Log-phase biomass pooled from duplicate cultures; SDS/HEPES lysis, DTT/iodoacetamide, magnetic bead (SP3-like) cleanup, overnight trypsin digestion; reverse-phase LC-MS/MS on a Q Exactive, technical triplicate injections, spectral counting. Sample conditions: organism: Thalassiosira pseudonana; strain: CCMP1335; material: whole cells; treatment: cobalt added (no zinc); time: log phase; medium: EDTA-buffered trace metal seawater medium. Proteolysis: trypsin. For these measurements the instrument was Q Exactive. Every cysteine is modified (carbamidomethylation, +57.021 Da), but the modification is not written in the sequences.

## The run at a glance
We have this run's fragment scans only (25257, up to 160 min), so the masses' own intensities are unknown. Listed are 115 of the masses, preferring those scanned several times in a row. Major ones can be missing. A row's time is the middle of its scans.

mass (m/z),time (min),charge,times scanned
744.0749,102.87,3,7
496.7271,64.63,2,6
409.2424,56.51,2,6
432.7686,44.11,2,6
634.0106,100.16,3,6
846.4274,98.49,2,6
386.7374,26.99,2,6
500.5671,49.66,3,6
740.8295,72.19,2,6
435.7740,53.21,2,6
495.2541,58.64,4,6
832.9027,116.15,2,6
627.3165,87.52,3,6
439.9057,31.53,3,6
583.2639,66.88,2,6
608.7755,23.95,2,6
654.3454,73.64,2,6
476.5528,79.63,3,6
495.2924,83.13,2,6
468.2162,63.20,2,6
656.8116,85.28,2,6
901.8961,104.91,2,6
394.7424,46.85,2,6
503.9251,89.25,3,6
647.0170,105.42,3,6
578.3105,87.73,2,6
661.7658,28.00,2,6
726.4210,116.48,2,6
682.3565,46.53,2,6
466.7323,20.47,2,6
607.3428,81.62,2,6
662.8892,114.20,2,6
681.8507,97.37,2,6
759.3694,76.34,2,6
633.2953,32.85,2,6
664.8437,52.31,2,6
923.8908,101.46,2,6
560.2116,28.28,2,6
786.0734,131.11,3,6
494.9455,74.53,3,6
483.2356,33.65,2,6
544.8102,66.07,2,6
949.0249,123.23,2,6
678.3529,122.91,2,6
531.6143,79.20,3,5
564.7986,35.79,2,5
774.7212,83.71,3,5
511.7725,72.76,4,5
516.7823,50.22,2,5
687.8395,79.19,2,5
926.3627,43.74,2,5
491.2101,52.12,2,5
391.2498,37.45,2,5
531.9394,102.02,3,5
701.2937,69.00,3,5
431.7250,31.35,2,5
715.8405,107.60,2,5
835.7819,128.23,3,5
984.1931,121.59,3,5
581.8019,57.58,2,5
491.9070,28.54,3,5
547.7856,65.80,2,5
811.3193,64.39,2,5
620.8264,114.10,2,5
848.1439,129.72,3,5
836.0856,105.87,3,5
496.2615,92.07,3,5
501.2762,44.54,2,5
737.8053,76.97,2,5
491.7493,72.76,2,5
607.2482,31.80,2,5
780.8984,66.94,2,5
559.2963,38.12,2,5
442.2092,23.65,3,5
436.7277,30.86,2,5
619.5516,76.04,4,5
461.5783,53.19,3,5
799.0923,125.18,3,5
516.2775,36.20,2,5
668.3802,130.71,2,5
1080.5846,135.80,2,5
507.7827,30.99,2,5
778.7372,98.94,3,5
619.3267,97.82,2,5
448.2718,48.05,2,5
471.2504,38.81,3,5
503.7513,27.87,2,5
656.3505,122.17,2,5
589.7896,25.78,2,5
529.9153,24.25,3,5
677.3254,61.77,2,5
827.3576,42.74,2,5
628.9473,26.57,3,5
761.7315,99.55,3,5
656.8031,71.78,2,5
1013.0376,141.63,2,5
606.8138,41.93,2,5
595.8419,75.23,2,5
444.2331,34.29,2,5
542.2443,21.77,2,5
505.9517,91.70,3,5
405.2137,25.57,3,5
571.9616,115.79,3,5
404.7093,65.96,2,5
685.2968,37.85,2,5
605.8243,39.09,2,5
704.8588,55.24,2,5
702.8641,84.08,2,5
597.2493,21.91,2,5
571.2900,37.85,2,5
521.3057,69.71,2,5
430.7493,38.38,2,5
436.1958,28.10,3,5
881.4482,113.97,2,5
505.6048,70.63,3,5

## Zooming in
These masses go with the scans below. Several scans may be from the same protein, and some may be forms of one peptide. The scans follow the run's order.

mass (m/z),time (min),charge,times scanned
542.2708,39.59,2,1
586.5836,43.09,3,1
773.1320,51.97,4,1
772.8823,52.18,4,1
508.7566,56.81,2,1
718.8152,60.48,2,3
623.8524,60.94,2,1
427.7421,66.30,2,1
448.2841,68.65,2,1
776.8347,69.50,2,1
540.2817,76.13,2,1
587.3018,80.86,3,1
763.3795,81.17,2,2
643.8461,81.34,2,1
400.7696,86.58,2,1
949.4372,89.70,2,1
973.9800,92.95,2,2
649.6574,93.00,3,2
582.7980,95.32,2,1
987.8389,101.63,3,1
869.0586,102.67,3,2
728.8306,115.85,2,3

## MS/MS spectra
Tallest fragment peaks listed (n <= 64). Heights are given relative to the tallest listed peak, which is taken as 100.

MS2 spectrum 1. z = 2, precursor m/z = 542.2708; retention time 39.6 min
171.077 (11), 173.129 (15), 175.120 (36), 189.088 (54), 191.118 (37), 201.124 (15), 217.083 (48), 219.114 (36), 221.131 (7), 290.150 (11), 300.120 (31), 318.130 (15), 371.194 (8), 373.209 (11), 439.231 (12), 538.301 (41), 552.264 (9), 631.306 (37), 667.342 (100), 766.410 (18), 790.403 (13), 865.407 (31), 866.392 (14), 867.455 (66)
Top hit: SETVEVYTR 99%
From: Uncharacterized protein (THAPSDRAFT_9277, B8CAV4, Thalassiosira pseudonana)
Labelled peaks: TV-CO internal (173.13); y(1) (175.12); a(2) (189.09); TV internal (201.12); b(2) (217.08); b(3)-H2O (300.12); b(3) (318.13); y(3) (439.23); y(4) (538.30); y(5) (667.34); y(6) (766.41); y(7) (867.46)

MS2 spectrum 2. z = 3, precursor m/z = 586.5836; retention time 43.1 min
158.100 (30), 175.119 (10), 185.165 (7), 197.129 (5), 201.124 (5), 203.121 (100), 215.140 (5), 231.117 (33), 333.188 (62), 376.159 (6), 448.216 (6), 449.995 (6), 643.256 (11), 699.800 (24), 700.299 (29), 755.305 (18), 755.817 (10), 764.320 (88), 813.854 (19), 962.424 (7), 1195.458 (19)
Top hit: MVELNQDGGEGSADTGR with a sodium ion in place of a proton (+21.982 Da); the site is not settled 40%
From: Clathrin light chain (THAPSDRAFT_10527, B8LCW8, Thalassiosira pseudonana), if the peptide is right
Labelled peaks: y(1) (175.12); a(2) (203.12); b(2) (231.12); y(3) (333.19); y(4) (448.22); y(13)++ (643.26); y(14)++ (699.80); y(14)++ 13C (700.30); y(15)++ (764.32); y(16)++ (813.85)

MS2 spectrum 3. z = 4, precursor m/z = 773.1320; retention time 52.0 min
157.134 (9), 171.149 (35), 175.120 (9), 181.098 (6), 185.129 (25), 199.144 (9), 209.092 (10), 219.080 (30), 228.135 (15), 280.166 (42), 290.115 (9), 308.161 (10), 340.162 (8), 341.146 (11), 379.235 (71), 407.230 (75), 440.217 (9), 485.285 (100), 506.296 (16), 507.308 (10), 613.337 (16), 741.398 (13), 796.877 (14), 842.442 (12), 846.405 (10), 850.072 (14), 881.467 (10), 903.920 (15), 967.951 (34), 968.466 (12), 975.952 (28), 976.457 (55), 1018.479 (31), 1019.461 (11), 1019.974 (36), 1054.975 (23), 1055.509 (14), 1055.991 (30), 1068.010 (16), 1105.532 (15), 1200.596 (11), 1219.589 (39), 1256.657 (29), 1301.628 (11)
Top hit: EPVVVQGTAVASPYDHHTTQETQQPAAAR isolated at M+1 90%
From: Choline transporter-like protein (THAPSDRAFT_22820, B8C3B3, Thalassiosira pseudonana)
Labelled peaks: y(1) (175.12); b(2)-H2O (209.09); b(3)-H2O (308.16); b(4)-H2O (407.23); y(5) (485.29); b(5)-H2O (506.30); y(6) (613.34); y(7) (741.40); y(8) (842.44); b(9) (881.47); y(17)++ (975.95); y(17)++ 13C (976.46); y(18)++ (1019.46); y(19)++ (1054.98); y(11) (1200.60); y(12) (1301.63)

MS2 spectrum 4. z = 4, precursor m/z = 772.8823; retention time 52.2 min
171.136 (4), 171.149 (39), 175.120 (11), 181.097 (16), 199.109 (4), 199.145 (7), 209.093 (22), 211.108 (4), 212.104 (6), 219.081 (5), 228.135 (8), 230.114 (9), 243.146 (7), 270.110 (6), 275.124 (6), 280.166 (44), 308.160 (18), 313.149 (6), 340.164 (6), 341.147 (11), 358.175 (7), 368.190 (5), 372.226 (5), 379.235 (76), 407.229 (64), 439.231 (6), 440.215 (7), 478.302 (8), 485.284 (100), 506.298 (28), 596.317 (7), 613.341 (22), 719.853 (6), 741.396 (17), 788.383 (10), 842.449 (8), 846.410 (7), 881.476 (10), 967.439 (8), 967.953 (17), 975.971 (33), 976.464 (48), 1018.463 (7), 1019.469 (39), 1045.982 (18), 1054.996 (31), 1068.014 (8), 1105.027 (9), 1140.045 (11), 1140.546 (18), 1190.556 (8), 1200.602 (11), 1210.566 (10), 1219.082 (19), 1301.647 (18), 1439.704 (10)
Top hit: EPVVVQGTAVASPYDHHTTQETQQPAAAR 99%
From: Choline transporter-like protein (THAPSDRAFT_22820, B8C3B3, Thalassiosira pseudonana)
Labelled peaks: VV-CO internal (171.15); y(1) (175.12); a(2) (199.11); VV internal (199.15); b(2)-H2O (209.09); TQ-H2O internal (212.10); VQ internal (228.14); TQ internal (230.11); y(5)++ (243.15); HH internal (275.12); b(3)-H2O (308.16); HTT internal (340.16); TQQ internal (358.18); b(4)-H2O (407.23); y(5) (485.28); b(5)-H2O (506.30); y(6)-NH3 (596.32); y(6) (613.34); y(13)++ (719.85); y(7) (741.40); y(14)++ (788.38); y(8) (842.45); b(9) (881.48); y(17)-NH3++ (967.44); y(17)++ (975.97); y(18)++ (1019.47); y(19)-H2O++ (1045.98); y(19)++ (1055.00); y(21)++ (1140.05); y(21)++ 13C (1140.55); y(22)++ (1190.56); y(11) (1200.60); y(23)-NH3++ (1210.57); y(23)++ (1219.08); y(12) (1301.65)

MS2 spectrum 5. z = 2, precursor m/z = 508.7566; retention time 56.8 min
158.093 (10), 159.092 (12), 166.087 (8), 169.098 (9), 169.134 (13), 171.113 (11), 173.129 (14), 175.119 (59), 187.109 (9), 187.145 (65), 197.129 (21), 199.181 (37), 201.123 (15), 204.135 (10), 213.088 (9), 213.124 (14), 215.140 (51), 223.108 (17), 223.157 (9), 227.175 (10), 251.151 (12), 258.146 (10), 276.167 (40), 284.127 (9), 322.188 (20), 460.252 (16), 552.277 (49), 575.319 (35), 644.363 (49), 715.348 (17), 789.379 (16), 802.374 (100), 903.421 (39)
Top hit: LTSYFETR 99%
From: NADPH nitrite reductase (NIR_1, B8BTJ8, Thalassiosira pseudonana)
Labelled peaks: y(1)-NH3 (158.09); y(1) (175.12); a(2) (187.15); b(2)-H2O (197.13); b(2) (215.14); y(2) (276.17); y(4) (552.28); y(5) (715.35); y(6) (802.37); y(7) (903.42)

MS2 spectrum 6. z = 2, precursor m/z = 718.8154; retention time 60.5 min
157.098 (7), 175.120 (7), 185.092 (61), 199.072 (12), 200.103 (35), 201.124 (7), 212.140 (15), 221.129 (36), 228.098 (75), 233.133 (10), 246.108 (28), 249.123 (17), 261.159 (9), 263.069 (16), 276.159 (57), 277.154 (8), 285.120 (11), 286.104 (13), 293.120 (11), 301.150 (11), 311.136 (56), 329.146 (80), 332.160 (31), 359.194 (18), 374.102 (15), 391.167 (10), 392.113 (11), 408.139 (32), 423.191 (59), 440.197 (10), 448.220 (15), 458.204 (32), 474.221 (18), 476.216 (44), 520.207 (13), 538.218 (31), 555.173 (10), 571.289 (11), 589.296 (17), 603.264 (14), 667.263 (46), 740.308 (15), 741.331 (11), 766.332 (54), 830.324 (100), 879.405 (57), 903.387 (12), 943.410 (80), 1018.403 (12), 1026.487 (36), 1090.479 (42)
Top hit: SGTTFLYEDM(ox)KE 99%
From: Ubiquitin-like domain-containing protein (THAPSDRAFT_40669, B8C272, Thalassiosira pseudonana)
Labelled peaks: TF-CO internal (221.13); b(3)-H2O (228.10); b(3) (246.11); TF internal (249.12); FL internal (261.16); DM(ox) internal (263.07); y(2) (276.16); LY internal (277.15); b(4)-H2O (329.15); y(3)-CH4SO (359.19); EDM(ox)-H2O internal (374.10); DM(ox)K internal (391.17); EDM(ox) internal (392.11); YED internal (408.14); y(3) (423.19); y(4)-CH4SO (474.22); b(5)-H2O (476.22); y(4)-H2O (520.21); y(4) (538.22); YEDM(ox) internal (555.17); b(6)-H2O (589.30); y(5)-CH4SO (603.26); y(5) (667.26); y(6) (830.32); y(7)-CH4SO (879.41); y(7) (943.41); y(8) (1090.48)

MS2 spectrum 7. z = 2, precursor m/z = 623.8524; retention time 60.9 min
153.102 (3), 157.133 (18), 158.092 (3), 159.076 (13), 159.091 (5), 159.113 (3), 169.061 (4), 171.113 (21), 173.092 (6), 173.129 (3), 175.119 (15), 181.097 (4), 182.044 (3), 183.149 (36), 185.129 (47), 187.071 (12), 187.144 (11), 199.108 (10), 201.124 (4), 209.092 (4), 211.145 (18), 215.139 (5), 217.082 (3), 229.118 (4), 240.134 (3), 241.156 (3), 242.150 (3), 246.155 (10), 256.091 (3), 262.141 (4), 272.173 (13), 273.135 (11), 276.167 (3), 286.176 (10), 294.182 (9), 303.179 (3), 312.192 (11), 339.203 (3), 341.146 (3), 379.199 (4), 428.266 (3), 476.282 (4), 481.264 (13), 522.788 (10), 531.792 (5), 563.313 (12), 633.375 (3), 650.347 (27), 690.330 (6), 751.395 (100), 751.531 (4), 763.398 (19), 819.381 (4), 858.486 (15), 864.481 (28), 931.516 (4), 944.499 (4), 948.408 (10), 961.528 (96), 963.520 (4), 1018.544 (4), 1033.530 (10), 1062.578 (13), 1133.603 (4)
Top hit: LATPITSSSLTR 99%
From: Photosystem I reaction center subunit XI (psaL, A0T0U5, Thalassiosira pseudonana)
Labelled peaks: a(2) (157.13); y(1)-NH3 (158.09); TP-CO internal (171.11); AT internal (173.09); SL-CO internal (173.13); y(1) (175.12); TP-H2O internal (181.10); PI-CO internal (183.15); b(2) (185.13); IT-CO internal (187.14); TP internal (199.11); SL internal (201.12); PI internal (211.15); IT internal (215.14); y(2) (276.17); b(3) (286.18); TPI-H2O internal (294.18); TPI internal (312.19); y(4) (476.28); y(9)++ (481.26); y(10)-H2O++ (522.79); y(10)++ (531.79); y(5) (563.31); y(6) (650.35); y(7) (751.40); y(8) (864.48); y(9)-NH3 (944.50); y(9) (961.53); y(10) (1062.58); y(11) (1133.60)

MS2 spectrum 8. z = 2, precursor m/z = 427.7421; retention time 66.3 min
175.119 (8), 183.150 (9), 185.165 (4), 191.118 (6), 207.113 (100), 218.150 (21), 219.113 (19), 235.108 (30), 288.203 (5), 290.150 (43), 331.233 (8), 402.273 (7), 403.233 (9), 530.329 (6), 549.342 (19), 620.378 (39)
Top hit: AYAFALAK 99%
From: Uncharacterized protein (THAPSDRAFT_22650, B8C2C9, Thalassiosira pseudonana)
Labelled peaks: AF-CO internal (191.12); a(2) (207.11); y(2) (218.15); AF internal (219.11); b(2) (235.11); AFA internal (290.15); y(3) (331.23); y(4) (402.27); AFAL internal (403.23); y(5) (549.34); y(6) (620.38)

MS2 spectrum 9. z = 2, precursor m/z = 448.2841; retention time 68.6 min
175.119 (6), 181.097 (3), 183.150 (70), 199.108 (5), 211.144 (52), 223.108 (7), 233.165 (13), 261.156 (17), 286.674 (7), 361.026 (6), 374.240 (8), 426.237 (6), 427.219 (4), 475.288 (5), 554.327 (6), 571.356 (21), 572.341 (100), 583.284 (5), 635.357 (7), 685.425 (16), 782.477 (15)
Top hit: LPLPTLNK 99%
From: Uncharacterized protein (THAPSDRAFT_1954, B8BSE2, Thalassiosira pseudonana)
Labelled peaks: PT-H2O internal (181.10); a(2) (183.15); PT internal (199.11); b(2) (211.14); y(2) (261.16); y(5)++ (286.67); y(3) (374.24); PTLN internal (426.24); y(4) (475.29); y(5)-H2O (554.33); y(5) (572.34); y(6) (685.43); y(7) (782.48)

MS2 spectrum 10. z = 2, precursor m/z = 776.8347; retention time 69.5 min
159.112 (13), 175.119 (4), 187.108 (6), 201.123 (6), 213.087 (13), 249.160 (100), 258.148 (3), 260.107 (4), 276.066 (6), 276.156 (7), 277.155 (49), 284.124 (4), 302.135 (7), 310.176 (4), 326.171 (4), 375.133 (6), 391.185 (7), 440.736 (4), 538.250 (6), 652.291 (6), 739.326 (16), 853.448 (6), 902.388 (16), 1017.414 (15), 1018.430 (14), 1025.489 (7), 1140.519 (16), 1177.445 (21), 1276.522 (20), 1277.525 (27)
Top hit: YIVCDYSNFDEK 99%
From: Uncharacterized protein (THAPSDRAFT_22650, B8C2C9, Thalassiosira pseudonana)
Labelled peaks: a(2) (249.16); y(2)-H2O (258.15); VC internal (260.11); CD internal (276.07); y(2) (276.16); b(2) (277.16); VCD internal (375.13); y(3) (391.19); y(4) (538.25); y(5) (652.29); y(6) (739.33); y(7) (902.39); y(8) (1017.41); y(9) (1177.45); y(10) (1276.52); b(10) (1277.53)

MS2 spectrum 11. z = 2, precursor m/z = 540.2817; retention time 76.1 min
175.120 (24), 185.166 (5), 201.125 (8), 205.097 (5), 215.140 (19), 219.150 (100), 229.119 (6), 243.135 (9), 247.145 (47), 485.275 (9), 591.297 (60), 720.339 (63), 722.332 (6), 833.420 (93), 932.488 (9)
Top hit: FVIEGMVER 99%
From: Uncharacterized protein (THAPSDRAFT_22650, B8C2C9, Thalassiosira pseudonana)
Labelled peaks: y(1) (175.12); VE-CO internal (201.13); IE-CO internal (215.14); a(2) (219.15); VE internal (229.12); IE internal (243.14); b(2) (247.15); y(5) (591.30); y(6) (720.34); y(7) (833.42); y(8) (932.49)

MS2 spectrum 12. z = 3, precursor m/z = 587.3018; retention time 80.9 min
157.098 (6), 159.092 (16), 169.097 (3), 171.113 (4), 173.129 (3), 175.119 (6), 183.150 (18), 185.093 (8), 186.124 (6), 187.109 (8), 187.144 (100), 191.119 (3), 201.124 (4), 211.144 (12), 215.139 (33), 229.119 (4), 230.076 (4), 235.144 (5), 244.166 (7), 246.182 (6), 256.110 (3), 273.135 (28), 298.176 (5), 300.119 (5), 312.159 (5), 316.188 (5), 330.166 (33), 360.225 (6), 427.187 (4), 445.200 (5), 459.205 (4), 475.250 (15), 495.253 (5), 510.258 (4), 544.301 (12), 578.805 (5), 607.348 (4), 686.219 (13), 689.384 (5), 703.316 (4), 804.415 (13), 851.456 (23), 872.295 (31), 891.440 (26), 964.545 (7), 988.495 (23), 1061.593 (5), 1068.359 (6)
Top hit: TITLDVEPSDTIDNVK 99%
From: Ubiquitin-like domain-containing protein (THAPSDRAFT_40669, B8C272, Thalassiosira pseudonana)
Labelled peaks: PS-CO internal (157.10); PS internal (185.09); a(2) (187.14); LD-CO internal (201.12); b(2) (215.14); LD internal (229.12); DN internal (230.08); y(2) (246.18); b(3)-H2O (298.18); PSD internal (300.12); TLD-H2O internal (312.16); b(3) (316.19); TLD internal (330.17); y(3) (360.23); y(4) (475.25); b(5) (544.30); y(6) (689.38); y(7) (804.42); b(8)-H2O (851.46); y(8) (891.44); y(9) (988.50)

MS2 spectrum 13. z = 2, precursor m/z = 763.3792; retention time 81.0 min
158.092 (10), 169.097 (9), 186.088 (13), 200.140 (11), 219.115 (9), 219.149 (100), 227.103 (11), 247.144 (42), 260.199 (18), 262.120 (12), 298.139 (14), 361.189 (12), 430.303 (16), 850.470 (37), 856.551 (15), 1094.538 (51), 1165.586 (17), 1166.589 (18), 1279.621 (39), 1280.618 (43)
Top hit: VFNADEYEQGILK 99%
From: Uncharacterized protein (THAPSDRAFT_1954, B8BSE2, Thalassiosira pseudonana)
Labelled peaks: NA-CO internal (158.09); NA internal (186.09); a(2) (219.15); b(2) (247.14); y(2) (260.20); FN internal (262.12); b(3) (361.19); y(4) (430.30); y(7) (850.47); y(9) (1094.54); y(10) (1165.59); y(10) 13C (1166.59); y(11) (1279.62); y(11) 13C (1280.62)

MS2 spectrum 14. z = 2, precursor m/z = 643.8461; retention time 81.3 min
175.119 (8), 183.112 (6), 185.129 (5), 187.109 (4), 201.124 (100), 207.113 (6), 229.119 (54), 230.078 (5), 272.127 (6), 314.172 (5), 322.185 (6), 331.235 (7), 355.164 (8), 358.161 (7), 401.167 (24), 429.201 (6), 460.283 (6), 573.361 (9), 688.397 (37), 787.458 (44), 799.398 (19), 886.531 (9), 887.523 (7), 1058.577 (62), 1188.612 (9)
Top hit: no reliable match

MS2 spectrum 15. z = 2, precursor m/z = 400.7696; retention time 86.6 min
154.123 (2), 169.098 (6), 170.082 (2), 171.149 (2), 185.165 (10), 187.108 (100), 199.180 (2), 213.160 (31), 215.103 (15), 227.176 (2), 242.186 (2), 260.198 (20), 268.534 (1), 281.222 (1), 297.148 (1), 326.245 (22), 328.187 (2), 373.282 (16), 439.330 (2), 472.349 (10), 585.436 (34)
Top hit: DVLVLLK isolated at M+1 95%
From: Clathrin light chain (THAPSDRAFT_10527, B8LCW8, Thalassiosira pseudonana)
Labelled peaks: VL-CO internal (185.17); a(2) (187.11); LL-CO internal (199.18); VL internal (213.16); b(2) (215.10); LL internal (227.18); y(2)-H2O (242.19); y(2) (260.20); LVL internal (326.25); b(3) (328.19); y(3) (373.28); LVLL internal (439.33); y(4) (472.35); y(5) (585.44)

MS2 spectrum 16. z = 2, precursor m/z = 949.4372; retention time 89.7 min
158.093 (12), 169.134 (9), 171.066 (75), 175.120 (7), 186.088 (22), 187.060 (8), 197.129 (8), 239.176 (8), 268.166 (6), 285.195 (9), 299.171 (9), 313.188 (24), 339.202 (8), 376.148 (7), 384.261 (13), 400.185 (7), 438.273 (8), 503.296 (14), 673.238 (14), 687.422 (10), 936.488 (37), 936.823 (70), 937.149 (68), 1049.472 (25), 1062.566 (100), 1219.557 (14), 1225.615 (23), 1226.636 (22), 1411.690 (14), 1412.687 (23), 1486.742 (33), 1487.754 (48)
Top hit: NAADDGEYPYDAIGSALR 90%
From: Uncharacterized protein (THAPSDRAFT_1954, B8BSE2, Thalassiosira pseudonana)
Labelled peaks: a(2) (158.09); y(1) (175.12); b(2) (186.09); y(5) (503.30); b(7) (673.24); y(7) (687.42); y(10) (1062.57); y(11) (1225.62); y(13) (1411.69); y(13) 13C (1412.69)

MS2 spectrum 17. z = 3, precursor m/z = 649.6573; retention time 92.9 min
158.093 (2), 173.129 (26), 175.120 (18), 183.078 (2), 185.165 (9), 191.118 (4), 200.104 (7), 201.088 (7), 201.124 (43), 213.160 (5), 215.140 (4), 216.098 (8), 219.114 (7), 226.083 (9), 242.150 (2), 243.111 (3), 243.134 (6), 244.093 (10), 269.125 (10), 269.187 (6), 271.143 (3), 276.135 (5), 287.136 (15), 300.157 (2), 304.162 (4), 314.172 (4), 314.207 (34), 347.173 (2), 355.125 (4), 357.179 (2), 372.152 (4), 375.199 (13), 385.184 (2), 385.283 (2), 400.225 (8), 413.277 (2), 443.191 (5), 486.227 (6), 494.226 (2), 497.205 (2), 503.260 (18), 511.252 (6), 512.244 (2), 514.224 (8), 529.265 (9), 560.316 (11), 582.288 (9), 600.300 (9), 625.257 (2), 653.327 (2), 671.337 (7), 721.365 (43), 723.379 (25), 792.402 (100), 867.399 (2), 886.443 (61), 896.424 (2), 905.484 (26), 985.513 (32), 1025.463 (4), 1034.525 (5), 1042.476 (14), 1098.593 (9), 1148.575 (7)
Top hit: ASQLEAAQNEIAAFQAER 98%
From: Clathrin light chain (THAPSDRAFT_10527, B8LCW8, Thalassiosira pseudonana)
Labelled peaks: y(1)-NH3 (158.09); y(1) (175.12); EA-H2O internal (183.08); AF-CO internal (191.12); AQ internal (200.10); EA internal (201.09); LE-CO internal (215.14); SQ internal (216.10); AF internal (219.11); NE-H2O internal (226.08); QL internal (242.15); QN internal (243.11); LE internal (243.13); NE internal (244.09); b(3)-H2O (269.13); AAQ internal (271.14); FQ internal (276.14); b(3) (287.14); y(2) (304.16); LEA internal (314.17); AFQ internal (347.17); NEI internal (357.18); QNE internal (372.15); y(3) (375.20); AAQN internal (385.18); b(4) (400.23); AQNE internal (443.19); y(4)-NH3 (486.23); y(4) (503.26); b(5)-H2O (511.25); b(5) (529.27); b(6)-H2O (582.29); b(6) (600.30); b(7)-H2O (653.33); b(7) (671.34); y(6) (721.37); y(7) (792.40); y(16)-NH3++ (886.44); y(8) (905.48); b(10)-NH3 (1025.46); y(9) (1034.53); b(10) (1042.48); y(10) (1148.58)

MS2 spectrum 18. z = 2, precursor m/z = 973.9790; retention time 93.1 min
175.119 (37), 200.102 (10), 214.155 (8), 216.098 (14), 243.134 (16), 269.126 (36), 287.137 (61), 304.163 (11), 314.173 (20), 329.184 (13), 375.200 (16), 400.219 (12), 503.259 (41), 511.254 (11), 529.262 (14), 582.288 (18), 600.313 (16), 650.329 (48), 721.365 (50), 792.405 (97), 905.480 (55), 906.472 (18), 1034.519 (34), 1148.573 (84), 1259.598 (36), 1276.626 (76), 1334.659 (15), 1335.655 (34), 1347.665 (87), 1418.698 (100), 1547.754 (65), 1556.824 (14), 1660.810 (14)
Same neutral mass as scan 17, in a different charge state and at about the same time. Shared peaks include scan 17's y(2), y(3), y(4), y(6), y(7), y(8), y(9) and y(10).
Top hit: ASQLEAAQNEIAAFQAER 99%
From: Clathrin light chain (THAPSDRAFT_10527, B8LCW8, Thalassiosira pseudonana)
Labelled peaks: y(1) (175.12); AQ internal (200.10); SQ internal (216.10); LE internal (243.13); b(3)-H2O (269.13); b(3) (287.14); y(2) (304.16); LEA internal (314.17); SQL internal (329.18); y(3) (375.20); b(4) (400.22); y(4) (503.26); b(5)-H2O (511.25); b(5) (529.26); b(6)-H2O (582.29); y(5) (650.33); y(6) (721.37); y(7) (792.41); y(8) (905.48); y(9) (1034.52); y(10) (1148.57); y(11)-NH3 (1259.60); y(11) (1276.63); y(12) (1347.67); y(13) (1418.70); y(14) (1547.75); y(15) (1660.81)

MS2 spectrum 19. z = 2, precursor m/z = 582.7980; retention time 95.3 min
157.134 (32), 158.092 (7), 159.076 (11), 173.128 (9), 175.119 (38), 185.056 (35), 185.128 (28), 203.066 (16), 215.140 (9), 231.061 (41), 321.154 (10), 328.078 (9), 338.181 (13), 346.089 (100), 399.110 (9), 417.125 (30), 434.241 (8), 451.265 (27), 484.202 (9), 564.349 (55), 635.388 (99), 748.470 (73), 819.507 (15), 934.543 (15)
Top hit: DDDALALLYR 99%
From: Uncharacterized protein (THAPSDRAFT_5246, B8C2D6, Thalassiosira pseudonana)
Labelled peaks: AL-CO internal (157.13); y(1)-NH3 (158.09); y(1) (175.12); AL internal (185.13); a(2) (203.07); b(2) (231.06); y(2)-NH3 (321.15); b(3)-H2O (328.08); y(2) (338.18); b(3) (346.09); b(4)-H2O (399.11); b(4) (417.13); y(3)-NH3 (434.24); y(3) (451.27); y(4) (564.35); y(5) (635.39); y(6) (748.47); y(7) (819.51); y(8) (934.54)

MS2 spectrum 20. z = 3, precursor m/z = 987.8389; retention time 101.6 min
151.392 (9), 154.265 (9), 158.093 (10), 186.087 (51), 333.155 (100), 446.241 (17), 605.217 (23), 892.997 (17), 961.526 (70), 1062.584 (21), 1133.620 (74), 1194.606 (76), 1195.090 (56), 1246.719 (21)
Against scan 7, the neutral mass is about 1714.80 Da heavier. Recurring here: scan 7's y(9), y(10) and y(11).
Top hit: ANFIKPYNDDPFVGHLATPITSSSLTR 90%
From: Photosystem I reaction center subunit XI (psaL, A0T0U5, Thalassiosira pseudonana)
Labelled peaks: a(2) (158.09); b(2) (186.09); b(3) (333.16); b(4) (446.24); y(9) (961.53); y(10) (1062.58); y(11) (1133.62); y(22)++ (1194.61); y(12) (1246.72)

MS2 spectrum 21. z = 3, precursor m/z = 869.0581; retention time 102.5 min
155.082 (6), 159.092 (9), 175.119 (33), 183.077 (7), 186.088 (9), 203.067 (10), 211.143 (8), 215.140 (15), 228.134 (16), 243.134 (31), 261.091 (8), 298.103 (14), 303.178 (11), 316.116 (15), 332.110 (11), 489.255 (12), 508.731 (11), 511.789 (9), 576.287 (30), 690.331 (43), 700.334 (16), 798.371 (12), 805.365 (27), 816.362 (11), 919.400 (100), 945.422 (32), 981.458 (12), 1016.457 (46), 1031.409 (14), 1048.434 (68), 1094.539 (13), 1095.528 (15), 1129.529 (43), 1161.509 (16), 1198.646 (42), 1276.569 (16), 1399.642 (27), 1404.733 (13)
Top hit: SDEQDKLEAIEADLENDNSWQR 99%
From: Clathrin light chain (THAPSDRAFT_10527, B8LCW8, Thalassiosira pseudonana)
Labelled peaks: immonium W (159.09); y(1) (175.12); b(2) (203.07); LE-CO internal (215.14); LE internal (243.13); EAD-H2O internal (298.10); y(2) (303.18); EAD internal (316.12); b(3) (332.11); y(3) (489.26); b(9)++ (508.73); y(4) (576.29); y(5) (690.33); b(7)-H2O (798.37); y(6) (805.37); b(7) (816.36); y(7) (919.40); b(8) (945.42); b(9) (1016.46); y(8)-NH3 (1031.41); y(8) (1048.43); b(10) (1129.53); y(9) (1161.51); y(10) (1276.57)

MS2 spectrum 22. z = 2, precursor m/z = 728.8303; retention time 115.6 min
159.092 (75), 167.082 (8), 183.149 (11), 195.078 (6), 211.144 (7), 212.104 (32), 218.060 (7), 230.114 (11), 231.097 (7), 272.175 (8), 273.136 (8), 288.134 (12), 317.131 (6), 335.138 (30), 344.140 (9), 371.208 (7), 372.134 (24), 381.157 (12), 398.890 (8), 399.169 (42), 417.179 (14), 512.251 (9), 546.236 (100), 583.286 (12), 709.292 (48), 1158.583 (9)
Top hit: ETWLAFYPNCGV 90%
From: Choline transporter-like protein (THAPSDRAFT_22820, B8C3B3, Thalassiosira pseudonana)
Labelled peaks: immonium W (159.09); PN internal (212.10); CG internal (218.06); b(2) (231.10); TW internal (288.13); y(3) (335.14); WLA internal (371.21); PNC internal (372.13); b(3)-H2O (399.17); b(3) (417.18); b(4)-H2O (512.25); y(5) (546.24); b(5)-H2O (583.29); y(6) (709.29)

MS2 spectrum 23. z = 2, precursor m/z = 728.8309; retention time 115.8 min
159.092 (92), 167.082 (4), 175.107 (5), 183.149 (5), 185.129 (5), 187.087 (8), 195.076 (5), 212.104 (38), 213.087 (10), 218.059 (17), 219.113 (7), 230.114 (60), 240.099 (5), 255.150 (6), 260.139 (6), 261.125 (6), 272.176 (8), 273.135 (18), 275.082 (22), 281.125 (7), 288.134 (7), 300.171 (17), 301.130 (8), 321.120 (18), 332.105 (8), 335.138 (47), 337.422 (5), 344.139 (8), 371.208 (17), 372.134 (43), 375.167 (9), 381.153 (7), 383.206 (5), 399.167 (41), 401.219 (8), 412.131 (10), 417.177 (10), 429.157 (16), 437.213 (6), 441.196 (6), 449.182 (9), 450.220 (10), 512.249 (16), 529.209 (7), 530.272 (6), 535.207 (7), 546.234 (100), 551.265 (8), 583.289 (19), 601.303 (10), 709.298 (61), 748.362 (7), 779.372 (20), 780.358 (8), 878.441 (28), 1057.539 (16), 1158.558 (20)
Same precursor as scan 22 and at about the same time. Recurring here: that scan's b(3), y(3), y(5) and y(6).
Top hit: ETWLAFYPNCGV 99%
From: Choline transporter-like protein (THAPSDRAFT_22820, B8C3B3, Thalassiosira pseudonana)
Labelled peaks: immonium W (159.09); y(2) (175.11); LA internal (185.13); PN internal (212.10); b(2)-H2O (213.09); CG internal (218.06); AF internal (219.11); TW-CO internal (260.14); YP internal (261.13); WL-CO internal (272.18); NC internal (275.08); TW internal (288.13); WL internal (300.17); y(3) (335.14); WLA internal (371.21); PNC internal (372.13); YPN internal (375.17); TWL-H2O internal (383.21); b(3)-H2O (399.17); TWL internal (401.22); b(3) (417.18); PNCG internal (429.16); y(4) (449.18); b(4)-H2O (512.25); y(5)-NH3 (529.21); y(5) (546.23); b(5)-H2O (583.29); b(5) (601.30); y(6) (709.30); b(6) (748.36)

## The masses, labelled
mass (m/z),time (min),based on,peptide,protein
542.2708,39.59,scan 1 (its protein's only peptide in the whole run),SETVEVYTR,Uncharacterized protein (B8CAV4) (rests on one peptide)
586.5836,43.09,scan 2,MVELNQDGGEGSADTGR with a sodium ion in place of a proton (+21.982 Da); the site is not settled (only a guess),"Clathrin light chain (B8LCW8), if the peptide is right"
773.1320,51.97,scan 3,EPVVVQGTAVASPYDHHTTQETQQPAAAR isolated at M+1,Choline transporter-like protein (B8C3B3)
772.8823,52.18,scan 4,EPVVVQGTAVASPYDHHTTQETQQPAAAR,Choline transporter-like protein (B8C3B3)
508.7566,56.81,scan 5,LTSYFETR,NADPH nitrite reductase (B8BTJ8)
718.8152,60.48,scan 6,SGTTFLYEDM(ox)KE,Ubiquitin-like domain-containing protein (B8C272)
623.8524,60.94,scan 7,LATPITSSSLTR,psaL
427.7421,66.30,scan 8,AYAFALAK,Uncharacterized protein (B8C2C9)
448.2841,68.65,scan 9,LPLPTLNK,Uncharacterized protein (B8BSE2)
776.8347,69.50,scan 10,YIVCDYSNFDEK,Uncharacterized protein (B8C2C9)
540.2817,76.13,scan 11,FVIEGMVER,Uncharacterized protein (B8C2C9)
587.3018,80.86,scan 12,TITLDVEPSDTIDNVK,Ubiquitin-like domain-containing protein (B8C272)
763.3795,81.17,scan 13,VFNADEYEQGILK,Uncharacterized protein (B8BSE2)
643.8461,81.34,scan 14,not assigned,-
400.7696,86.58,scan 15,DVLVLLK isolated at M+1,Clathrin light chain (B8LCW8)
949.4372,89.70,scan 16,NAADDGEYPYDAIGSALR,Uncharacterized protein (B8BSE2)
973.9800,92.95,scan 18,ASQLEAAQNEIAAFQAER,Clathrin light chain (B8LCW8)
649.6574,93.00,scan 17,ASQLEAAQNEIAAFQAER,Clathrin light chain (B8LCW8)
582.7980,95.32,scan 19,DDDALALLYR,Uncharacterized protein (B8C2D6)
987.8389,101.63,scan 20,ANFIKPYNDDPFVGHLATPITSSSLTR,psaL
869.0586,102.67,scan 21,SDEQDKLEAIEADLENDNSWQR,Clathrin light chain (B8LCW8)
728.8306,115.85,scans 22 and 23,ETWLAFYPNCGV,Choline transporter-like protein (B8C3B3)

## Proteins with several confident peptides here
- Scans 3, 4, 22 and 23: 2 peptides of Choline transporter-like protein (THAPSDRAFT_22820, B8C3B3, Thalassiosira pseudonana). These scans cover residues 5-33 and 474-485 of its 485 residues.
- Scans 6 and 12: 2 peptides of Ubiquitin-like domain-containing protein (THAPSDRAFT_40669, B8C272, Thalassiosira pseudonana). These scans cover residues 12-27 and 142-153 of its 153 residues.
- Scans 7 and 20: 2 peptides of Photosystem I reaction center subunit XI (psaL, A0T0U5, Thalassiosira pseudonana). These scans cover residues 2-28 of its 148 residues.
- Scans 8, 10 and 11: 3 peptides of Uncharacterized protein (THAPSDRAFT_22650, B8C2C9, Thalassiosira pseudonana). These scans cover residues 70-77, 112-123 and 179-187 of its 326 residues.
- Scans 9, 13 and 16: 3 peptides of Uncharacterized protein (THAPSDRAFT_1954, B8BSE2, Thalassiosira pseudonana). These scans cover residues 36-43, 51-68 and 78-90 of its 180 residues.
- Scans 15, 17, 18 and 21: 3 peptides of Clathrin light chain (THAPSDRAFT_10527, B8LCW8, Thalassiosira pseudonana). These scans cover residues 134-151, 164-185 and 208-214 of its 225 residues. Scan 2 may belong here too.